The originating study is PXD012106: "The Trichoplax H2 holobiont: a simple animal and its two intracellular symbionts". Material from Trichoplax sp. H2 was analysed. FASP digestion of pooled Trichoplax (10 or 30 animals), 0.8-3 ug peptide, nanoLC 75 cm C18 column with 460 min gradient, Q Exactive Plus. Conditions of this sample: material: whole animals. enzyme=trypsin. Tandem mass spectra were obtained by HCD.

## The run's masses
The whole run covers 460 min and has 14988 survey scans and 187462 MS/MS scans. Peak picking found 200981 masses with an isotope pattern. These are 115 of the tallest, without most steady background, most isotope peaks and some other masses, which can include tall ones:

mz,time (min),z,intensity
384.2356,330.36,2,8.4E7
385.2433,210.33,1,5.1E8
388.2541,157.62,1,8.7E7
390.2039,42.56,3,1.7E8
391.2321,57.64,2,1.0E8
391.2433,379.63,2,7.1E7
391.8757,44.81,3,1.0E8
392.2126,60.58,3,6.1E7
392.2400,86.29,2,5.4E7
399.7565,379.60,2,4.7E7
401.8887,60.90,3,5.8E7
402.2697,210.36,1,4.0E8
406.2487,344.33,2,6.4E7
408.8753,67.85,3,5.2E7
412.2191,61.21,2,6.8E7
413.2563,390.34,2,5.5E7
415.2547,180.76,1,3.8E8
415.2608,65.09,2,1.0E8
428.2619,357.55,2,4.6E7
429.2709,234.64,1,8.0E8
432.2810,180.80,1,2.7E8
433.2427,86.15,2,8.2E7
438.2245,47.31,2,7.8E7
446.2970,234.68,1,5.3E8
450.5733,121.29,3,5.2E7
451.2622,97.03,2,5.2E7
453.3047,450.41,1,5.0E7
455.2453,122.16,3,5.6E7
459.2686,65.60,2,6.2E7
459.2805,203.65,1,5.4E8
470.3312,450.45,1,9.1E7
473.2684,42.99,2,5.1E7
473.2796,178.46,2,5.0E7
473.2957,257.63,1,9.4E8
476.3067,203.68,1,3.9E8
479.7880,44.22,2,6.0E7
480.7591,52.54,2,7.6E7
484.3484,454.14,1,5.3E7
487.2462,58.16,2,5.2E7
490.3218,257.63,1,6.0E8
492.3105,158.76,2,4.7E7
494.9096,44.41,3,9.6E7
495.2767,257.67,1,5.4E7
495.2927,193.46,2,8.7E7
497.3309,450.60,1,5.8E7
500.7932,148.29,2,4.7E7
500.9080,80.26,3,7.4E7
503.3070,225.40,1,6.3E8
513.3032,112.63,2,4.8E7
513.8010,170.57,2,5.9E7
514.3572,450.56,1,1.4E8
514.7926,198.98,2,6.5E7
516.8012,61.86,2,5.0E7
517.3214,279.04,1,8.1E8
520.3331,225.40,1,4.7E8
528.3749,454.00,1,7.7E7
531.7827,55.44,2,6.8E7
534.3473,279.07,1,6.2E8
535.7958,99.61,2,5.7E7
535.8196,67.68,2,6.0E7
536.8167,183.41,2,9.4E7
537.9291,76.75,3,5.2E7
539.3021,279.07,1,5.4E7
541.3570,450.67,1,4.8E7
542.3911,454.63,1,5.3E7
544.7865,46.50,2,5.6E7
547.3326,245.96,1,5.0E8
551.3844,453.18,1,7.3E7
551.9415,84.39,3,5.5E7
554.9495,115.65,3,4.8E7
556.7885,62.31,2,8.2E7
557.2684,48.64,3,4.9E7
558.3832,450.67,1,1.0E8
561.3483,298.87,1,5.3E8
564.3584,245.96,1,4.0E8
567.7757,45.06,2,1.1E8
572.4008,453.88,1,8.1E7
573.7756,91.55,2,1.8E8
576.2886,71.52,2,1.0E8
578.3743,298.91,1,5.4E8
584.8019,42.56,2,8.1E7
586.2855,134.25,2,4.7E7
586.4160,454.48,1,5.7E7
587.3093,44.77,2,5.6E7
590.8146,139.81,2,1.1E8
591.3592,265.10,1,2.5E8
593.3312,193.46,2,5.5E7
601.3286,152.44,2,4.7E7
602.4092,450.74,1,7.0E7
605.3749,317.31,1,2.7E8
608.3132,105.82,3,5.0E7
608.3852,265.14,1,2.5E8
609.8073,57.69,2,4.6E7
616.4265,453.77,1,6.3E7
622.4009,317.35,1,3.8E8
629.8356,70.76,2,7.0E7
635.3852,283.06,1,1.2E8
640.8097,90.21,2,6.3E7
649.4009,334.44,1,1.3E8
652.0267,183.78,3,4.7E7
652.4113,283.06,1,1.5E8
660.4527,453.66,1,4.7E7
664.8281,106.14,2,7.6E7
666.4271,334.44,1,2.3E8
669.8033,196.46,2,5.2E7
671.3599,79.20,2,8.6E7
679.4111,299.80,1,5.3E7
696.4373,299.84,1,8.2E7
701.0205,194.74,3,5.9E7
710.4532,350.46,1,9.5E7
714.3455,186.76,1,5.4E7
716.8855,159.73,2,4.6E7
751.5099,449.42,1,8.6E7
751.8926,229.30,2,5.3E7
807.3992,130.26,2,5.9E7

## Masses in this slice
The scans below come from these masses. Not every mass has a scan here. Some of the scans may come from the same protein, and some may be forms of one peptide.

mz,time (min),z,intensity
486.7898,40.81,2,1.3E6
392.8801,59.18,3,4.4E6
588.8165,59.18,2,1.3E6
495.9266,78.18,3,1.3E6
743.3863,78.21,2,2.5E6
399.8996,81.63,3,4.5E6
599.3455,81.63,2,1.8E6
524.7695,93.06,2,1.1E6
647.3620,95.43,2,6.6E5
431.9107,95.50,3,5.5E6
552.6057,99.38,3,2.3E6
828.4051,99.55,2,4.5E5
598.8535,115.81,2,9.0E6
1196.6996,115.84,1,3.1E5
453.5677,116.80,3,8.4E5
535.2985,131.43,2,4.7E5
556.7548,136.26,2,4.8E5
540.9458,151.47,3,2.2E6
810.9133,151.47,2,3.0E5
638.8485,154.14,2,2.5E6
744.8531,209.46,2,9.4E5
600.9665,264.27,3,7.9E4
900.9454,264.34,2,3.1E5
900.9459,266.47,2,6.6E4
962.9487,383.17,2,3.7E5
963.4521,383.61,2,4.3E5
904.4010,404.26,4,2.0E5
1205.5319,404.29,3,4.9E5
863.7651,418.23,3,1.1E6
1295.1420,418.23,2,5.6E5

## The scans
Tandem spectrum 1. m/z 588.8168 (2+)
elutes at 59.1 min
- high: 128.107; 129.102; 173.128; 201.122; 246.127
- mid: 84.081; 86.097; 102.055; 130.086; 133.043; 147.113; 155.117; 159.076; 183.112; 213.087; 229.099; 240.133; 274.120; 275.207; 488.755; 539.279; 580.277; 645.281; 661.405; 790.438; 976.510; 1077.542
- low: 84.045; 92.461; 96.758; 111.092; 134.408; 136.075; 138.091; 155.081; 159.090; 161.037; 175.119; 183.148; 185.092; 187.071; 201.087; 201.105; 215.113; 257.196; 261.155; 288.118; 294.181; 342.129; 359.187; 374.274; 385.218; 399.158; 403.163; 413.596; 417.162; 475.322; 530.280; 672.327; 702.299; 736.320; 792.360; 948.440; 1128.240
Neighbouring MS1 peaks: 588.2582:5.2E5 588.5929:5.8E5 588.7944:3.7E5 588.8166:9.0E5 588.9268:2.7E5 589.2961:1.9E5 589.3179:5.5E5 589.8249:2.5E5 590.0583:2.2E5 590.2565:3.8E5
Call: VTGEEWTVKK
Posterior probability: 99%
Peak assignments: 84.05 Imm-E-H2O, 84.08 Imm-K-NH3, 102.06 Imm-E, 129.10 y1-H2O, 130.09 y1-NH3, 147.11 y1, 159.09 Imm-W, 173.13 a2, 183.11 b2-H2O, 201.12 b2, 240.13 b3-H2O, 257.20 y2-H2O, 275.21 y2, 288.12 int(TGE), 374.27 y3, 417.16 int(TGEE), 475.32 y4, 488.76 y8²⁺, 530.28 y9-H2O²⁺, 539.28 y9²⁺, 661.41 y5, 702.30 b6, 790.44 y6, 976.51 y8, 1077.54 y9

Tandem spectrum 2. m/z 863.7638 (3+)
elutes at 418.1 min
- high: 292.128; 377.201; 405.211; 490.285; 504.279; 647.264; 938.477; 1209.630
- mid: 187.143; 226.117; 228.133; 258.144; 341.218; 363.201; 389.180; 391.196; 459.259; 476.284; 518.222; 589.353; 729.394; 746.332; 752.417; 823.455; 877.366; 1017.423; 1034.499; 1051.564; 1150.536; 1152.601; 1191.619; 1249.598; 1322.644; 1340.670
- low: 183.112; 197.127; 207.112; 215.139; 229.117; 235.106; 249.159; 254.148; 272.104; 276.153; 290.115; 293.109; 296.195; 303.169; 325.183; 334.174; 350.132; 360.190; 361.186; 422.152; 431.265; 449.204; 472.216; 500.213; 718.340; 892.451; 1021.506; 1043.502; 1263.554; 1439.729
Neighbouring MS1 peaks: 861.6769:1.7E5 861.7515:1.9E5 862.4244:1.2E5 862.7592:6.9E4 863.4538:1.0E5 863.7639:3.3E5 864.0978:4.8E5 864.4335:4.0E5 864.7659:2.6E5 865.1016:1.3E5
Call: VGAYLPGAYEEVMGTLDAYVLTEK
Posterior probability: 99%
Peak assignments: 187.14 int(TL-CO), 197.13 int(TL-H2O), 207.11 int(AY-CO), 215.14 int(TL), 226.12 int(PGA), 228.13 b3, 229.12 int(EV), 235.11 int(AY), 258.14 y2-H2O, 272.10 int(MGT-H2O), 276.15 y2, 290.12 int(MGT), 292.13 int(GAY), 334.17 int(AYV), 350.13 int(DAY), 363.20 a4, 377.20 y3, 389.18 int(PGAY), 391.20 b4, 405.21 int(GAYL), 422.15 int(YEE), 449.20 int(DAYV), 476.28 a5, 490.29 y4, 504.28 b5, 518.22 int(PGAYE), 589.35 y5, 647.26 int(PGAYEE), 729.39 b8, 752.42 y6, 823.46 y7, 892.45 b9, 938.48 y8, 1034.50 y19-H2O²⁺, 1043.50 y19²⁺, 1051.56 y9, 1150.54 b11, 1152.60 y10, 1191.62 y11-H2O, 1209.63 y11, 1249.60 b12, 1340.67 y12, 1439.73 y13

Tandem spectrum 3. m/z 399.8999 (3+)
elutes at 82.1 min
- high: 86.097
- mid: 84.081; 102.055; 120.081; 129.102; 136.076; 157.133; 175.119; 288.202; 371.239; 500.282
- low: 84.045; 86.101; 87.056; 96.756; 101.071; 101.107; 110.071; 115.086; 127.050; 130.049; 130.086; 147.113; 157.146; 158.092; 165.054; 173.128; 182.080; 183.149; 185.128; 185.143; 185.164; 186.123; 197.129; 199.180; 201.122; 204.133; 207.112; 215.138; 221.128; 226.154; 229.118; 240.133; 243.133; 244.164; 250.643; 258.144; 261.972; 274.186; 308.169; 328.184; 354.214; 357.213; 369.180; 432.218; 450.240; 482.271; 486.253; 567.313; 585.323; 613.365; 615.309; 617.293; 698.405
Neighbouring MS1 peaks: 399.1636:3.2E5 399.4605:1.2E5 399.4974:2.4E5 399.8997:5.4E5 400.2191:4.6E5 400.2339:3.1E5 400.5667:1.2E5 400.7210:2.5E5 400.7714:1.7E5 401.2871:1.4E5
Call: KEVEVIEPVR
Posterior probability: 99%
Peak assignments: 84.05 Imm-E-H2O, 84.08 Imm-K-NH3, 86.10 Imm-L/I, 101.11 a1, 102.06 Imm-E, 158.09 y1-NH3, 175.12 y1, 186.12 y3²⁺, 197.13 int(PV), 201.12 int(EV-CO), 215.14 int(IE-CO), 229.12 int(EV), 240.13 b2-H2O, 243.13 int(IE), 250.64 y4²⁺, 258.14 b2, 274.19 y2, 328.18 int(VEV), 354.21 y3-NH3, 357.21 b3, 371.24 y3, 482.27 y4-H2O, 486.25 b4, 500.28 y4, 567.31 b5-H2O, 585.32 b5, 613.37 y5, 698.41 b6

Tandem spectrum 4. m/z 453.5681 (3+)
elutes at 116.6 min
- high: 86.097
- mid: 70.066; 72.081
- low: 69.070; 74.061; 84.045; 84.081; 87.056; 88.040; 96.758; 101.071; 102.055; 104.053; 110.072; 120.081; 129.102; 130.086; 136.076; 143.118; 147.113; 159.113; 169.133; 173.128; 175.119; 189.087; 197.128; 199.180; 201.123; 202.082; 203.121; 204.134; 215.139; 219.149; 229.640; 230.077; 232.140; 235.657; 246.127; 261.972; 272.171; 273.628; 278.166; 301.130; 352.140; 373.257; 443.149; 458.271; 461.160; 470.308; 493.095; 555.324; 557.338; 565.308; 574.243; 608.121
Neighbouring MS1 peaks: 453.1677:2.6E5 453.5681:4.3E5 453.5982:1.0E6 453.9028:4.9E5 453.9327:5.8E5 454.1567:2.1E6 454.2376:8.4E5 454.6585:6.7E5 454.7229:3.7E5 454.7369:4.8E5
Call: HYC[Carbamidomethyl]IVESPVVR
Posterior probability: 99%
Peak assignments: 70.07 Imm-P, 72.08 Imm-V, 84.05 Imm-E-H2O, 86.10 Imm-L/I, 102.06 Imm-E, 110.07 Imm-H, 136.08 Imm-Y, 169.13 int(PV-CO), 175.12 y1, 197.13 int(PV), 235.66 y4²⁺, 301.13 b2, 373.26 y3, 443.15 b3-H2O, 461.16 b3, 470.31 y4, 557.34 y5, 574.24 b4

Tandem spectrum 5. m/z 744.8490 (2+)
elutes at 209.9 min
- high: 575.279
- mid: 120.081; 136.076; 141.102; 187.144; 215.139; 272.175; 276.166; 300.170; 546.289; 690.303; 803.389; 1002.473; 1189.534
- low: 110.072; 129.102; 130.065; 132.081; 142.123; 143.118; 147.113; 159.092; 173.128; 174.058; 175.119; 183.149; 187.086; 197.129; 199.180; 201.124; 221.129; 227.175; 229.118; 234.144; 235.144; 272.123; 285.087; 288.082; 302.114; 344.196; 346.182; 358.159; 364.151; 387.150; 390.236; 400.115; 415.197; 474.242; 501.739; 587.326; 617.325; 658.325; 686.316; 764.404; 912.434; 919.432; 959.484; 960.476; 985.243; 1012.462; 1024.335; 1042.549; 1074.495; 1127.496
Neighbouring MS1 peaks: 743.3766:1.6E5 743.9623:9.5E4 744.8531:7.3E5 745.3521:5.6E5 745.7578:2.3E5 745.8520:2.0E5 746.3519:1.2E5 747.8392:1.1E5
Call: none found

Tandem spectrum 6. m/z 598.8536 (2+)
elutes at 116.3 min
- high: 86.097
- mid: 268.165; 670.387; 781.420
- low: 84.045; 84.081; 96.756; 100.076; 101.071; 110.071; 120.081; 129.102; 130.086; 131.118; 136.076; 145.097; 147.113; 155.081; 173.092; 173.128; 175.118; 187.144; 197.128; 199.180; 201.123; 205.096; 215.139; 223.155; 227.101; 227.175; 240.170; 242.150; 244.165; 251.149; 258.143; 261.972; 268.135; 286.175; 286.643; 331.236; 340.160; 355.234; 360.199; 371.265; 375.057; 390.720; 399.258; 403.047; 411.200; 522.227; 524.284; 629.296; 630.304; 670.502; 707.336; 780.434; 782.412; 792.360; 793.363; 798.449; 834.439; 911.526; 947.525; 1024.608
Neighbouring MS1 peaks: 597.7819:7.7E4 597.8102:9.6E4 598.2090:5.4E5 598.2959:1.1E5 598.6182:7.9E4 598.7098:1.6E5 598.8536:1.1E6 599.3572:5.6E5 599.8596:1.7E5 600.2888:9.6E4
Call: ATIIQPNQAIK
Posterior probability: 99%
Peak assignments: 84.05 Imm-Q-NH3, 84.08 Imm-K-NH3, 86.10 Imm-L/I, 101.07 Imm-Q, 129.10 y1-H2O, 130.09 y1-NH3, 145.10 a2, 147.11 y1, 155.08 b2-H2O, 173.09 b2, 187.14 int(TI-CO), 197.13 int(TI-H2O), 199.18 int(II-CO), 215.14 int(TI), 227.18 int(II), 242.15 int(IQ), 268.17 b3-H2O, 286.18 b3, 331.24 y3, 340.16 int(QPN), 355.23 int(IIQ), 371.27 a4, 399.26 b4, 411.20 int(PNQA), 524.28 int(PNQAI), 670.39 y6, 781.42 y7-NH3, 798.45 y7, 911.53 y8, 1024.61 y9

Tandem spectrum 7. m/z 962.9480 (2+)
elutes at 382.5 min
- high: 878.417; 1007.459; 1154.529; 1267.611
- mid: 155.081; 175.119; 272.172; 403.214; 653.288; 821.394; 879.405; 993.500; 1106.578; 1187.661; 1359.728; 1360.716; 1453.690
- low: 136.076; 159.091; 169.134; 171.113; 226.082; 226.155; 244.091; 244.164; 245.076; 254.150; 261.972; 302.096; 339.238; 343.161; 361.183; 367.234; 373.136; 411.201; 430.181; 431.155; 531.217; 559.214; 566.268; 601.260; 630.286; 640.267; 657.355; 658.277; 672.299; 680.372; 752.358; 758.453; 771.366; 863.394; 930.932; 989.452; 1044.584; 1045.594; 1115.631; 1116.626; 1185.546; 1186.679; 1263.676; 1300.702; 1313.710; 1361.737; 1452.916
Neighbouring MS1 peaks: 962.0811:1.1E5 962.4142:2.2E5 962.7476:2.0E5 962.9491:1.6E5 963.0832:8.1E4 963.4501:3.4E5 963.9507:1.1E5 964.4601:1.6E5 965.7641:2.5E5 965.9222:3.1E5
Call: VAGDEWLFEGPGTYMPR
Posterior probability: 99%
Peak assignments: 136.08 Imm-Y, 155.08 int(GP), 159.09 Imm-W, 171.11 b2, 175.12 y1, 244.09 int(AGD), 245.08 int(DE), 272.17 y2, 302.10 int(GDE), 343.16 b4, 373.14 int(AGDE), 403.21 y3, 431.16 int(DEW), 630.29 a6, 640.27 b6-H2O, 658.28 b6, 771.37 b7, 821.39 y7, 878.42 y8, 989.45 y9-H2O, 1007.46 y9, 1154.53 y10, 1267.61 y11, 1453.69 y12

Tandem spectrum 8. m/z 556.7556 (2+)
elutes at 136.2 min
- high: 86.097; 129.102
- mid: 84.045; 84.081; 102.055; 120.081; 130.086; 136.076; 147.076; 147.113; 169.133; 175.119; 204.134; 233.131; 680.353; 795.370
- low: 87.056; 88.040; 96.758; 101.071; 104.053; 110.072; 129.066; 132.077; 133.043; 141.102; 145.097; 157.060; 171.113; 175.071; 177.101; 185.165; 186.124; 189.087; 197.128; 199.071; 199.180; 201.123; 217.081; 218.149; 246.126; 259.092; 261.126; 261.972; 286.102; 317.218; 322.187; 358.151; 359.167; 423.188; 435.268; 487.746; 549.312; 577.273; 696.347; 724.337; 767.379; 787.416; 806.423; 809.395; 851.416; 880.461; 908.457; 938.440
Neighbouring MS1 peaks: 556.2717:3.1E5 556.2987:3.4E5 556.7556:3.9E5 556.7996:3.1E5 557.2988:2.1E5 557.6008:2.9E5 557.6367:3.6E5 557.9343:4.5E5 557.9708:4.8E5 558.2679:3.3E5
Call: SSEEMNIFR
Posterior probability: 99%
Peak assignments: 84.05 Imm-E-H2O, 86.10 Imm-L/I, 87.06 Imm-N, 102.06 Imm-E, 104.05 Imm-M, 120.08 Imm-F, 147.08 a2, 157.06 b2-H2O, 175.07 b2, 175.12 y1, 286.10 b3-H2O, 322.19 y2, 435.27 y3, 549.31 y4, 680.35 y5, 809.40 y6, 938.44 y7
Probably co-isolated: RSDFAFALGK (2+, m/z 556.30): 147.11 y1, 204.13 y2, 317.22 y3, 359.17 b3, 577.27 b5, 724.34 b6, 908.46 b8

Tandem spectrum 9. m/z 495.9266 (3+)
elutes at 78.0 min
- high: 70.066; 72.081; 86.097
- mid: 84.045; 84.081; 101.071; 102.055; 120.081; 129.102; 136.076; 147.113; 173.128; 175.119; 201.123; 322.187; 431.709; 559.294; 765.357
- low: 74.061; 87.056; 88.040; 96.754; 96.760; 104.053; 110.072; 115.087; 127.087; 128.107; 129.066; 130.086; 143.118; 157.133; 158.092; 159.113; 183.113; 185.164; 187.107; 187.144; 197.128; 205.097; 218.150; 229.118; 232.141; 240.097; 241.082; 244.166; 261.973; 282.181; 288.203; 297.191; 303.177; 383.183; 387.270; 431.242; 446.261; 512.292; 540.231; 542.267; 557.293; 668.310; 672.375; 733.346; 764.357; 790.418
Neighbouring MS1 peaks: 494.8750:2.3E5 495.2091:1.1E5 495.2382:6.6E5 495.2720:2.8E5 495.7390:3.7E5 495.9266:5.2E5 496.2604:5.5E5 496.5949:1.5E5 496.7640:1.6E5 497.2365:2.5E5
Call: VTVEEQQLQQQR
Posterior probability: 99%
Peak assignments: 72.08 Imm-V, 74.06 Imm-T, 84.05 Imm-E-H2O, 86.10 Imm-L/I, 101.07 Imm-Q, 102.06 Imm-E, 158.09 y1-NH3, 173.13 a2, 175.12 y1, 183.11 b2-H2O, 201.12 b2, 282.18 b3-H2O, 303.18 y2, 542.27 y4-NH3, 559.29 y4, 672.38 y5

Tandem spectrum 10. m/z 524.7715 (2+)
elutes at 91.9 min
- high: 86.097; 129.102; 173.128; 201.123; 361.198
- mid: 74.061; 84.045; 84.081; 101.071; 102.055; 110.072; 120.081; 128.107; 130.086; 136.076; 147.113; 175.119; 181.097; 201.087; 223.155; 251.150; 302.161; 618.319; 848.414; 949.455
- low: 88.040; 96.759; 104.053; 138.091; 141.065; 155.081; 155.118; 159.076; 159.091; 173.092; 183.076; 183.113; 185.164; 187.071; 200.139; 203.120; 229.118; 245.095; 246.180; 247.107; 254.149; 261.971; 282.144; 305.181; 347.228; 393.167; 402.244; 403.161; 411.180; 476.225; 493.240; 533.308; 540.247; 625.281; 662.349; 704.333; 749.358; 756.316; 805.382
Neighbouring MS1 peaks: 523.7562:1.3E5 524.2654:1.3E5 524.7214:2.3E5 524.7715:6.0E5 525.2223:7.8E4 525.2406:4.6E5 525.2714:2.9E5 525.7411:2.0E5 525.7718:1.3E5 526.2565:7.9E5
Against scan 1, this peptide measures about 128.09 Da lighter. The peaks in common include scan 1's b2 and y1. Shifted by that mass: scan 1's y3 to 246.18 (y2 here), y4 to 347.23 (y3 here), y5 to 533.31 (y4 here), y6 to 662.35 (y5 here), y8 to 848.41 (y7 here).
Call: VTGEEWTVK
Posterior probability: 95%
Peak assignments: 74.06 Imm-T, 84.05 Imm-E-H2O, 84.08 Imm-K-NH3, 102.06 Imm-E, 129.10 y1-H2O, 130.09 y1-NH3, 147.11 y1, 159.09 Imm-W, 173.13 a2, 183.11 b2-H2O, 201.12 b2, 246.18 y2, 347.23 y3, 533.31 y4, 662.35 y5, 848.41 y7, 949.46 y8

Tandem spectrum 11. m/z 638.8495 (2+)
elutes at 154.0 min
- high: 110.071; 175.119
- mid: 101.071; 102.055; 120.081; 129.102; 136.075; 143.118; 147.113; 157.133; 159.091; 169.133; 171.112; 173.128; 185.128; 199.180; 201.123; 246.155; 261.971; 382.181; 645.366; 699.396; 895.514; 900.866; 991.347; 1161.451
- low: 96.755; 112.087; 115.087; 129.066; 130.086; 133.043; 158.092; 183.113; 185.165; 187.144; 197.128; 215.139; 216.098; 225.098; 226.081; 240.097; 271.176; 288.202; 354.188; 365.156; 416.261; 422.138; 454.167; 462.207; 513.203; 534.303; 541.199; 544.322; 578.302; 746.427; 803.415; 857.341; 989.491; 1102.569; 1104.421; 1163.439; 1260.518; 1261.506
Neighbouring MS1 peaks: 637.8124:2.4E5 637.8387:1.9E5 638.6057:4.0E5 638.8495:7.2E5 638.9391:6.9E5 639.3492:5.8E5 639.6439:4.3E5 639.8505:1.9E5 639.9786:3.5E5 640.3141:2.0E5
Call: [Gln->pyro-Glu]-QNRPVPQWIR
Posterior probability: 99%
Peak assignments: 101.07 Imm-Q, 112.09 Imm-R-NH3, 158.09 y1-NH3, 159.09 Imm-W, 175.12 y1, 226.08 b2, 271.18 y2-NH3, 288.20 y2, 354.19 a3, 365.16 b3-NH3, 382.18 b3, 462.21 b4-NH3, 578.30 b5, 699.40 y5, 803.42 b7, 895.51 y7, 989.49 b8, 1102.57 b9

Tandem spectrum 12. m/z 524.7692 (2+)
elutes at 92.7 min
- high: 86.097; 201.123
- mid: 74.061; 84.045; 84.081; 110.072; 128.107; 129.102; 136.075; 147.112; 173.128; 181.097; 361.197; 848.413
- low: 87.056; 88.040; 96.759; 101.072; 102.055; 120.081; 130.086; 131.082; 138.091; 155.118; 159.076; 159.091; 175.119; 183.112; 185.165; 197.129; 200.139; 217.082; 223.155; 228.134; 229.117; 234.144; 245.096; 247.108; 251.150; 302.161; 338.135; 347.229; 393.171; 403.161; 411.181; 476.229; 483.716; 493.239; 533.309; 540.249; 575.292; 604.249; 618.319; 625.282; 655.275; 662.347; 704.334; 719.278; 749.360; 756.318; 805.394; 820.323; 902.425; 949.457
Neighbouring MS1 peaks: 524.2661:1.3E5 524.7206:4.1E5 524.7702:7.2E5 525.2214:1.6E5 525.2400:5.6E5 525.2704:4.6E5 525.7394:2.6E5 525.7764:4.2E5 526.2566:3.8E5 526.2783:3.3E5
The same precursor as scan 10. The peaks in common include that scan's b2, y1, y3, y4, y5, y7 and y8.
Call: VTGEEWTVK
Posterior probability: 90%
Peak assignments: 74.06 Imm-T, 84.05 Imm-E-H2O, 84.08 Imm-K-NH3, 102.06 Imm-E, 129.10 y1-H2O, 130.09 y1-NH3, 147.11 y1, 159.09 Imm-W, 173.13 a2, 183.11 b2-H2O, 201.12 b2, 347.23 y3, 533.31 y4, 662.35 y5, 848.41 y7, 902.43 b8, 949.46 y8

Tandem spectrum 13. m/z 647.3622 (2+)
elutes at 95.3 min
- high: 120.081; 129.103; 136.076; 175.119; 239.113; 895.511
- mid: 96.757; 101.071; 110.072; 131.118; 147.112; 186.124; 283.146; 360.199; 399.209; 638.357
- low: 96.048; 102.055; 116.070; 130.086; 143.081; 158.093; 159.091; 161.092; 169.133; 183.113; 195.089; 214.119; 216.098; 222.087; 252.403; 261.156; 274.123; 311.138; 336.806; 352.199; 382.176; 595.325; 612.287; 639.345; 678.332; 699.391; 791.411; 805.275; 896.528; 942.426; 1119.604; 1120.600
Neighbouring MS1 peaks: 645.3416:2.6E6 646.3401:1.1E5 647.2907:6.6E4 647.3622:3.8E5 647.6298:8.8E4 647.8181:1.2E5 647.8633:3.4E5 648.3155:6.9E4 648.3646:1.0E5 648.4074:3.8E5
Against scan 11, this peptide measures about 17.03 Da heavier. Shared peaks include scan 11's y1, y5 and y7. Shifted by that mass: that scan's b3 to 399.21, b5 to 595.33, b9 to 1119.60.
Call: QNRPVPQWIR
Posterior probability: 90%
Peak assignments: 101.07 a1, 158.09 y1-NH3, 159.09 Imm-W, 175.12 y1, 399.21 b3, 595.33 b5, 638.36 prec-H2O²⁺, 699.39 y5, 895.51 y7, 1119.60 b9, 1120.60 b9 M+1

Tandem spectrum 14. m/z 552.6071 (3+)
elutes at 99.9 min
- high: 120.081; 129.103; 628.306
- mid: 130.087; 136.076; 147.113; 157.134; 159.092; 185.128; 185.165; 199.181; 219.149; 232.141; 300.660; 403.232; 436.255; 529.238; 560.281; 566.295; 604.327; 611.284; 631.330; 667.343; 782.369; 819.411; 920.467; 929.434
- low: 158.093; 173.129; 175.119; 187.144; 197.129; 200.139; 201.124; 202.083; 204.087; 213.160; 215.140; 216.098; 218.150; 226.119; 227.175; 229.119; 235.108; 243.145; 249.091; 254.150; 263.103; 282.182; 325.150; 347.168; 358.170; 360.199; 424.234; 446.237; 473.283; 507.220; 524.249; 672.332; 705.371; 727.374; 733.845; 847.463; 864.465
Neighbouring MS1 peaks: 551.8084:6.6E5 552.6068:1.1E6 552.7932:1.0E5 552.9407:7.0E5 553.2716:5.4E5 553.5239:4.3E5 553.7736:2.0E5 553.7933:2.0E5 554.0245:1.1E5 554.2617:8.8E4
Call: NKDGNVVFDTYGQAK
Posterior probability: 99%
Peak assignments: 120.08 Imm-F, 129.10 y1-H2O, 130.09 y1-NH3, 136.08 Imm-Y, 147.11 y1, 200.14 y2-H2O, 201.12 y2-NH3, 218.15 y2, 226.12 b2-NH3, 235.11 int(FD-CO), 243.15 b2, 263.10 int(FD), 358.17 b3, 403.23 y4, 529.24 b5, 566.30 y5, 611.28 b6-NH3, 628.31 b6, 667.34 y6, 727.37 b7, 782.37 y7, 929.43 y8

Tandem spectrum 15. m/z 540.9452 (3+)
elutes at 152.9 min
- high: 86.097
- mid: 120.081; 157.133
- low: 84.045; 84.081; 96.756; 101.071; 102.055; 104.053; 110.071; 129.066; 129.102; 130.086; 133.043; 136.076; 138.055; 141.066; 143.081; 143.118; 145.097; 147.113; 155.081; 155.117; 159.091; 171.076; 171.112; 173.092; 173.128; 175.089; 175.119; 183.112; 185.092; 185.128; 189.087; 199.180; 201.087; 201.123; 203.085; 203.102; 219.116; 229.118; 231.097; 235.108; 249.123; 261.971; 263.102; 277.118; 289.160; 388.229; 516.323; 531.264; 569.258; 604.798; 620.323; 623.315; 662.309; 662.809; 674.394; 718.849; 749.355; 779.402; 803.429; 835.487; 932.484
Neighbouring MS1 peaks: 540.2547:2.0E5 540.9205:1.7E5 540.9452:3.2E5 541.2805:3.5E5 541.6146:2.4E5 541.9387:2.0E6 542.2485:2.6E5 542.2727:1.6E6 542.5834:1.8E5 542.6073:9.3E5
Call: AILDFEEEGTKVNR
Posterior probability: 99%
Peak assignments: 84.05 Imm-E-H2O, 84.08 Imm-K-NH3, 86.10 Imm-L/I, 102.06 Imm-E, 120.08 Imm-F, 157.13 a2, 175.12 y1, 185.13 b2, 201.12 int(LD-CO), 229.12 int(LD), 235.11 int(DF-CO), 249.12 int(FE-CO), 263.10 int(DF), 277.12 int(FE), 289.16 y2, 388.23 y3, 516.32 y4, 531.26 y9²⁺, 604.80 y10²⁺, 662.31 y11²⁺, 662.81 y11²⁺ M+1, 674.39 y6, 718.85 y12²⁺, 803.43 y7, 932.48 y8

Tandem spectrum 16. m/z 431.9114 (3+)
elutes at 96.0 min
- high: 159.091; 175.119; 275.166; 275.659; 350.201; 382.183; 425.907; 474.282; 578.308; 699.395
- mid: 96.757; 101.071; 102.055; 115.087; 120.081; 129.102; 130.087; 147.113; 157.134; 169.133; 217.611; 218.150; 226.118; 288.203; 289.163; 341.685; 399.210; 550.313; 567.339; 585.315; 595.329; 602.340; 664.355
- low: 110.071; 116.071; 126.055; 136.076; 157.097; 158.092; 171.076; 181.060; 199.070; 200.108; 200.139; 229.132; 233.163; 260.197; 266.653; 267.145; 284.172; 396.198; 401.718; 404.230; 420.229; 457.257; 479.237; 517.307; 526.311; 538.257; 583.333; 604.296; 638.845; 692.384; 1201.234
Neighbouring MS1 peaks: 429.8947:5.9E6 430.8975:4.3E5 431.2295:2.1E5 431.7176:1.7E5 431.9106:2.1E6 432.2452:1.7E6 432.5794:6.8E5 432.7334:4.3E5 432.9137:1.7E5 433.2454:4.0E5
The same neutral mass as scan 13, at another charge. The peaks in common include scan 13's b3, b5, y1 and y5.
Call: QNRPVPQWIR
Posterior probability: 99%
Peak assignments: 101.07 a1, 158.09 y1-NH3, 159.09 Imm-W, 175.12 y1, 200.11 b3²⁺, 226.12 int(PQ), 229.13 y3-NH3²⁺, 288.20 y2, 289.16 b5-H2O²⁺, 341.69 y5-NH3²⁺, 350.20 y5²⁺, 382.18 b3-NH3, 399.21 b3, 401.72 b7-H2O²⁺, 425.91 prec-H2O³⁺, 457.26 y3-NH3, 474.28 y3, 479.24 b4-NH3, 526.31 y8²⁺, 567.34 a5, 578.31 b5-NH3, 583.33 y9²⁺, 585.32 y4-NH3, 595.33 b5, 602.34 y4, 692.38 b6, 699.40 y5

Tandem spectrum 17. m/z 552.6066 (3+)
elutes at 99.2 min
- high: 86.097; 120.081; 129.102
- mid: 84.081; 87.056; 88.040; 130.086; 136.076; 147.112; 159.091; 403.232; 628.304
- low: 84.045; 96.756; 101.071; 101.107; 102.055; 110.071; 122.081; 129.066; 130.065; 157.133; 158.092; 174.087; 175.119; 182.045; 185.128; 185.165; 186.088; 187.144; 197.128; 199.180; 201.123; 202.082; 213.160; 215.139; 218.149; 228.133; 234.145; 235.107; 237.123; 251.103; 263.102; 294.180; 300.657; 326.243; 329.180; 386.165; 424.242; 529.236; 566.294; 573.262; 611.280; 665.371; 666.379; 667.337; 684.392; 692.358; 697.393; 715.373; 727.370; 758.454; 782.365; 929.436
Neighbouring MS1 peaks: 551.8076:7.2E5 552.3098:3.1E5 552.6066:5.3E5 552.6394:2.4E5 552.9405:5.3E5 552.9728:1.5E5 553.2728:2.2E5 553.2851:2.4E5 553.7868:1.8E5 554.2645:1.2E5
Same precursor as scan 14. Shared peaks include that scan's b7, y1, y2, y4, y5, y6, y7 and y8.
Call: NKDGNVVFDTYGQAK
Posterior probability: 99%
Peak assignments: 84.05 Imm-Q-NH3, 84.08 Imm-K-NH3, 87.06 a1, 88.04 Imm-D, 101.07 Imm-Q, 101.11 Imm-K, 120.08 Imm-F, 129.10 y1-H2O, 130.09 y1-NH3, 136.08 Imm-Y, 147.11 y1, 201.12 y2-NH3, 218.15 y2, 329.18 y3-NH3, 386.17 int(DGNV), 403.23 y4, 529.24 b5, 566.29 y5, 611.28 b6-NH3, 628.30 b6, 667.34 y6, 727.37 b7, 782.37 y7, 929.44 y8

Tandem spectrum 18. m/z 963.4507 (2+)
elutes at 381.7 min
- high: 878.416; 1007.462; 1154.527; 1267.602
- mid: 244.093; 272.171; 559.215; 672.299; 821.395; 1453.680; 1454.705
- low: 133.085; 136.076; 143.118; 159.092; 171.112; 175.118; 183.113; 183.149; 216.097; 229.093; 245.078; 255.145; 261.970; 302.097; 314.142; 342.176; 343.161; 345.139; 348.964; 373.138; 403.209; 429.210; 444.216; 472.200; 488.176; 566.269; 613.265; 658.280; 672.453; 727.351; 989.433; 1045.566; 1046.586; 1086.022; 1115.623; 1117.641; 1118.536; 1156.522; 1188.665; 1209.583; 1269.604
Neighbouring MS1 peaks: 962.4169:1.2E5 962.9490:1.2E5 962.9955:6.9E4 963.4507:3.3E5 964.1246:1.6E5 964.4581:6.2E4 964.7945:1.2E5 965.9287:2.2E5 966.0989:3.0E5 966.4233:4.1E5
Call: VAGDEWLFEGPGTYMPR via the M+1 peak
Posterior probability: 99%
Peak assignments: 136.08 Imm-Y, 143.12 a2, 159.09 Imm-W, 171.11 b2, 175.12 y1, 244.09 int(AGD), 245.08 int(DE), 255.15 y2-NH3, 272.17 y2, 302.10 int(GDE), 343.16 b4, 403.21 y3, 429.21 int(EWL), 472.20 b5, 488.18 int(GDEW), 566.27 y4, 658.28 b6, 727.35 y12²⁺, 821.40 y7, 878.42 y8, 989.43 y9-H2O, 1007.46 y9, 1154.53 y10, 1267.60 y11, 1453.68 y12

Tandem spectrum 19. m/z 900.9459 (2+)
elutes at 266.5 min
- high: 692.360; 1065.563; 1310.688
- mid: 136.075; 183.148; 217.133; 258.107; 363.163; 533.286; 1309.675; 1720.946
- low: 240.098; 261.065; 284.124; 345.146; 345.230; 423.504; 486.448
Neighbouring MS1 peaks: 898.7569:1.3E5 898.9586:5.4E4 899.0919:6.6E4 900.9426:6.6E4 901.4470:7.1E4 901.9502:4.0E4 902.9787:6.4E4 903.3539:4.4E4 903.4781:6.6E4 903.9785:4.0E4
Call: FSQEPFPLYPGEVYK
Posterior probability: 90%
Peak assignments: 136.08 Imm-Y, 240.10 int(QE-H2O), 258.11 int(QE), 284.12 int(PGE), 363.16 b3, 533.29 y9²⁺, 692.36 y6, 1065.56 y9, 1309.68 y11

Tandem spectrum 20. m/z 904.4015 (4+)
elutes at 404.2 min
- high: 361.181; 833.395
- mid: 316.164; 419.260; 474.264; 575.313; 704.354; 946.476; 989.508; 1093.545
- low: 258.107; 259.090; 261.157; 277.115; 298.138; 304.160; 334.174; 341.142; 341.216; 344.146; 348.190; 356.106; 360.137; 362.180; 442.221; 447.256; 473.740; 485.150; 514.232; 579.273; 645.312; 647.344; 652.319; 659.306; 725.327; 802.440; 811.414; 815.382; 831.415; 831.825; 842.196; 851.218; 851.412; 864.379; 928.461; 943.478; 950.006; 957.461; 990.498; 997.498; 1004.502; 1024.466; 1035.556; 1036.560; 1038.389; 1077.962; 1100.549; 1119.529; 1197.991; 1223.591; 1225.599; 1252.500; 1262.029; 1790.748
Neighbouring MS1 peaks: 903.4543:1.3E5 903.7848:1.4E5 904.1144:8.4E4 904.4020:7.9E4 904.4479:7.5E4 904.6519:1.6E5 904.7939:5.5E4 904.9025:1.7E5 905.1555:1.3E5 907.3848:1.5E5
Call: VSFISESETDDQNHSITEEEDEFIEETIGER
Posterior probability: 90%
Peak assignments: 259.09 int(EE), 261.16 int(FI), 277.12 int(EF), 304.16 y2, 316.16 b3-H2O, 334.17 b3, 348.19 int(SFI), 360.14 int(TEE), 361.18 y3, 419.26 a4, 447.26 b4, 473.74 y8²⁺, 474.26 y4, 575.31 y5, 704.35 y6, 815.38 y7-H2O, 833.40 y7, 928.46 y8-H2O, 946.48 y8, 1093.55 y9, 1252.50 b22-H2O²⁺

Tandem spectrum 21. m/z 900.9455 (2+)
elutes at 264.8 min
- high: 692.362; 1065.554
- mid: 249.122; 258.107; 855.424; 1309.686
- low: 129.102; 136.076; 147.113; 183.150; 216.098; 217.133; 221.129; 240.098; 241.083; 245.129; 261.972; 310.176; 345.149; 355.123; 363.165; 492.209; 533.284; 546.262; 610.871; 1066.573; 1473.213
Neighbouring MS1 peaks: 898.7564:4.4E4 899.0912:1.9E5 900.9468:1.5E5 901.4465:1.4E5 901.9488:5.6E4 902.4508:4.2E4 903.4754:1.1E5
The same precursor as scan 19, but 2 min earlier. Recurring here: scan 19's b3, y6, y9, y9²⁺ and y11.
Call: FSQEPFPLYPGEVYK
Posterior probability: 99%
Peak assignments: 129.10 y1-H2O, 136.08 Imm-Y, 147.11 y1, 216.10 int(SQ), 217.13 int(PF-CO), 240.10 int(QE-H2O), 245.13 int(PF), 258.11 int(QE), 310.18 y2, 363.17 b3, 492.21 b4, 533.28 y9²⁺, 692.36 y6, 855.42 y7, 1065.55 y9, 1309.69 y11

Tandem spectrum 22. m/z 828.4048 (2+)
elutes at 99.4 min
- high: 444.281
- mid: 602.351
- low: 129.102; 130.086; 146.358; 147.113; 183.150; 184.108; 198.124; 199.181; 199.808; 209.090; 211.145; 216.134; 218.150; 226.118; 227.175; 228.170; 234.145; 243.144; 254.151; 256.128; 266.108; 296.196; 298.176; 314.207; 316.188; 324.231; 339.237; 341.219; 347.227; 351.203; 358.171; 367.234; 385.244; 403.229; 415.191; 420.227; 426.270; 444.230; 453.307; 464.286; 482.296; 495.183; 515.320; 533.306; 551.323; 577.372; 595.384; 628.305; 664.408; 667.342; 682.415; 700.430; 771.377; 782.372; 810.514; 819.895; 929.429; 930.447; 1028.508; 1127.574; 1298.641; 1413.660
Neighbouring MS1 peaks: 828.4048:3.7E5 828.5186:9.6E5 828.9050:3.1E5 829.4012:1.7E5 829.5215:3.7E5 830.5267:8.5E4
The same neutral mass as scan 17, in a different charge state and at about the same time. The peaks in common include that scan's b6, y1, y2, y4, y6, y7 and y8.
Call: NKDGNVVFDTYGQAK
Posterior probability: 99%
Peak assignments: 129.10 y1-H2O, 130.09 y1-NH3, 147.11 y1, 218.15 y2, 226.12 b2-NH3, 243.14 b2, 358.17 b3, 403.23 y4, 415.19 b4, 628.31 b6, 667.34 y6, 771.38 y14²⁺, 782.37 y7, 819.90 prec-NH3²⁺, 929.43 y8, 1028.51 y9, 1127.57 y10, 1298.64 y12, 1413.66 y13

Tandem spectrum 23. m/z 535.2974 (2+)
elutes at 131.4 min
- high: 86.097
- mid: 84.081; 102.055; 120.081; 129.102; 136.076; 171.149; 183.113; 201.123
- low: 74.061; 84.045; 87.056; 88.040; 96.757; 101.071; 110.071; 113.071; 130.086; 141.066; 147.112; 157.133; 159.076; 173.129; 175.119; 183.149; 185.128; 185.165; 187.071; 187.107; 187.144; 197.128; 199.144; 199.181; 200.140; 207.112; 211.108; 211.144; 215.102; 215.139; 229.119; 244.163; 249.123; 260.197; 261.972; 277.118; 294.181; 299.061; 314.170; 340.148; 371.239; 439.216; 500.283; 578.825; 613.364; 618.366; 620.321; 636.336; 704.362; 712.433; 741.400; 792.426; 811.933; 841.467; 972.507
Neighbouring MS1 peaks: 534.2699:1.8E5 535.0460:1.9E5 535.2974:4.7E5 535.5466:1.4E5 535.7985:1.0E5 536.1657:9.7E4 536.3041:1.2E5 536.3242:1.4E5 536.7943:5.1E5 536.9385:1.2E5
Relative to scan 3, the neutral mass is about 128.10 Da lighter. Recurring here: scan 3's y1, y3, y4 and y5. Moved by the same mass: that scan's b3 to 229.12 (b2 here).
Call: EVEVIEPVR
Posterior probability: 99%
Peak assignments: 84.05 Imm-E-H2O, 86.10 Imm-L/I, 102.06 a1, 175.12 y1, 201.12 a2, 211.11 b2-H2O, 229.12 b2, 340.15 b3-H2O, 371.24 y3, 439.22 b4-H2O, 500.28 y4, 613.36 y5, 712.43 y6, 841.47 y7

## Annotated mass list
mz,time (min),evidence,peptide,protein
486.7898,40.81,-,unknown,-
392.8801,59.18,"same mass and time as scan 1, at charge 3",VTGEEWTVKK,Major vault protein (B3S4E2)
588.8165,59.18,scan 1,VTGEEWTVKK,Major vault protein (B3S4E2)
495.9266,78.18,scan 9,VTVEEQQLQQQR,Mitochondrial import receptor subunit TOM22 homolog (B3RN60)
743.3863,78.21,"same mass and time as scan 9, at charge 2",VTVEEQQLQQQR,Mitochondrial import receptor subunit TOM22 homolog (B3RN60)
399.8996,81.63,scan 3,KEVEVIEPVR,Major vault protein (B3S4E2)
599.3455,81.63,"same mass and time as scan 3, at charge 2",KEVEVIEPVR,Major vault protein (B3S4E2)
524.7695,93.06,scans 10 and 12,VTGEEWTVK,Major vault protein (B3S4E2)
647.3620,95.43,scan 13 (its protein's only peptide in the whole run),QNRPVPQWIR,Large ribosomal subunit protein eL39 (B3RZM0) (rests on one peptide)
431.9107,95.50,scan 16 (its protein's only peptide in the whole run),QNRPVPQWIR,Large ribosomal subunit protein eL39 (B3RZM0) (rests on one peptide)
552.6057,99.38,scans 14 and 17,NKDGNVVFDTYGQAK,Major vault protein (B3S4E2)
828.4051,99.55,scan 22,NKDGNVVFDTYGQAK,Major vault protein (B3S4E2)
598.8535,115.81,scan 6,ATIIQPNQAIK,Major vault protein (B3S4E2)
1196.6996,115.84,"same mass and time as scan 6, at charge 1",ATIIQPNQAIK,Major vault protein (B3S4E2)
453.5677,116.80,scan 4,HYC[Carbamidomethyl]IVESPVVR,Major vault protein (B3S4E2)
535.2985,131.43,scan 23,EVEVIEPVR,Major vault protein (B3S4E2)
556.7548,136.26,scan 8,SSEEMNIFR,Major vault protein (B3S4E2)
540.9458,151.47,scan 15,AILDFEEEGTKVNR,Major vault protein (B3S4E2)
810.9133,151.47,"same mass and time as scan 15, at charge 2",AILDFEEEGTKVNR,Major vault protein (B3S4E2)
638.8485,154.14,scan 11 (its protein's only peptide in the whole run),[Gln->pyro-Glu]-QNRPVPQWIR,Large ribosomal subunit protein eL39 (B3RZM0) (rests on one peptide)
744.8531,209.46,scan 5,unknown,-
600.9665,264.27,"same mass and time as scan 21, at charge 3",FSQEPFPLYPGEVYK,Major vault protein (B3S4E2)
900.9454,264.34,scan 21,FSQEPFPLYPGEVYK,Major vault protein (B3S4E2)
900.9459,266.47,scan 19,FSQEPFPLYPGEVYK,Major vault protein (B3S4E2)
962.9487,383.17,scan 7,VAGDEWLFEGPGTYMPR,Major vault protein (B3S4E2)
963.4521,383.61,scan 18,VAGDEWLFEGPGTYMPR via the M+1 peak,Major vault protein (B3S4E2)
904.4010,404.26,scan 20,VSFISESETDDQNHSITEEEDEFIEETIGER,Mitochondrial import receptor subunit TOM22 homolog (B3RN60)
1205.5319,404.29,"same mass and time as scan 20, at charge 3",VSFISESETDDQNHSITEEEDEFIEETIGER,Mitochondrial import receptor subunit TOM22 homolog (B3RN60)
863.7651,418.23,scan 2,VGAYLPGAYEEVMGTLDAYVLTEK,Major vault protein (B3S4E2)
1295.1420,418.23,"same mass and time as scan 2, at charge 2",VGAYLPGAYEEVMGTLDAYVLTEK,Major vault protein (B3S4E2)

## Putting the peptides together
- Scans 1, 2, 3, 4, 6, 7, 8, 10, 12, 14, 15, 17, 18, 19, 21, 22 and 23: 12 peptides of Major vault protein (TRIADDRAFT_64160, B3S4E2, Trichoplax adhaerens). These scans cover residues 9-17, 65-90, 100-114, 133-184 and 200-233 of its 856 residues.
- Scans 9 and 20: 2 peptides of Mitochondrial import receptor subunit TOM22 homolog (TRIADDRAFT_53049, B3RN60, Trichoplax adhaerens). These scans cover residues 2-32 and 91-102 of its 135 residues.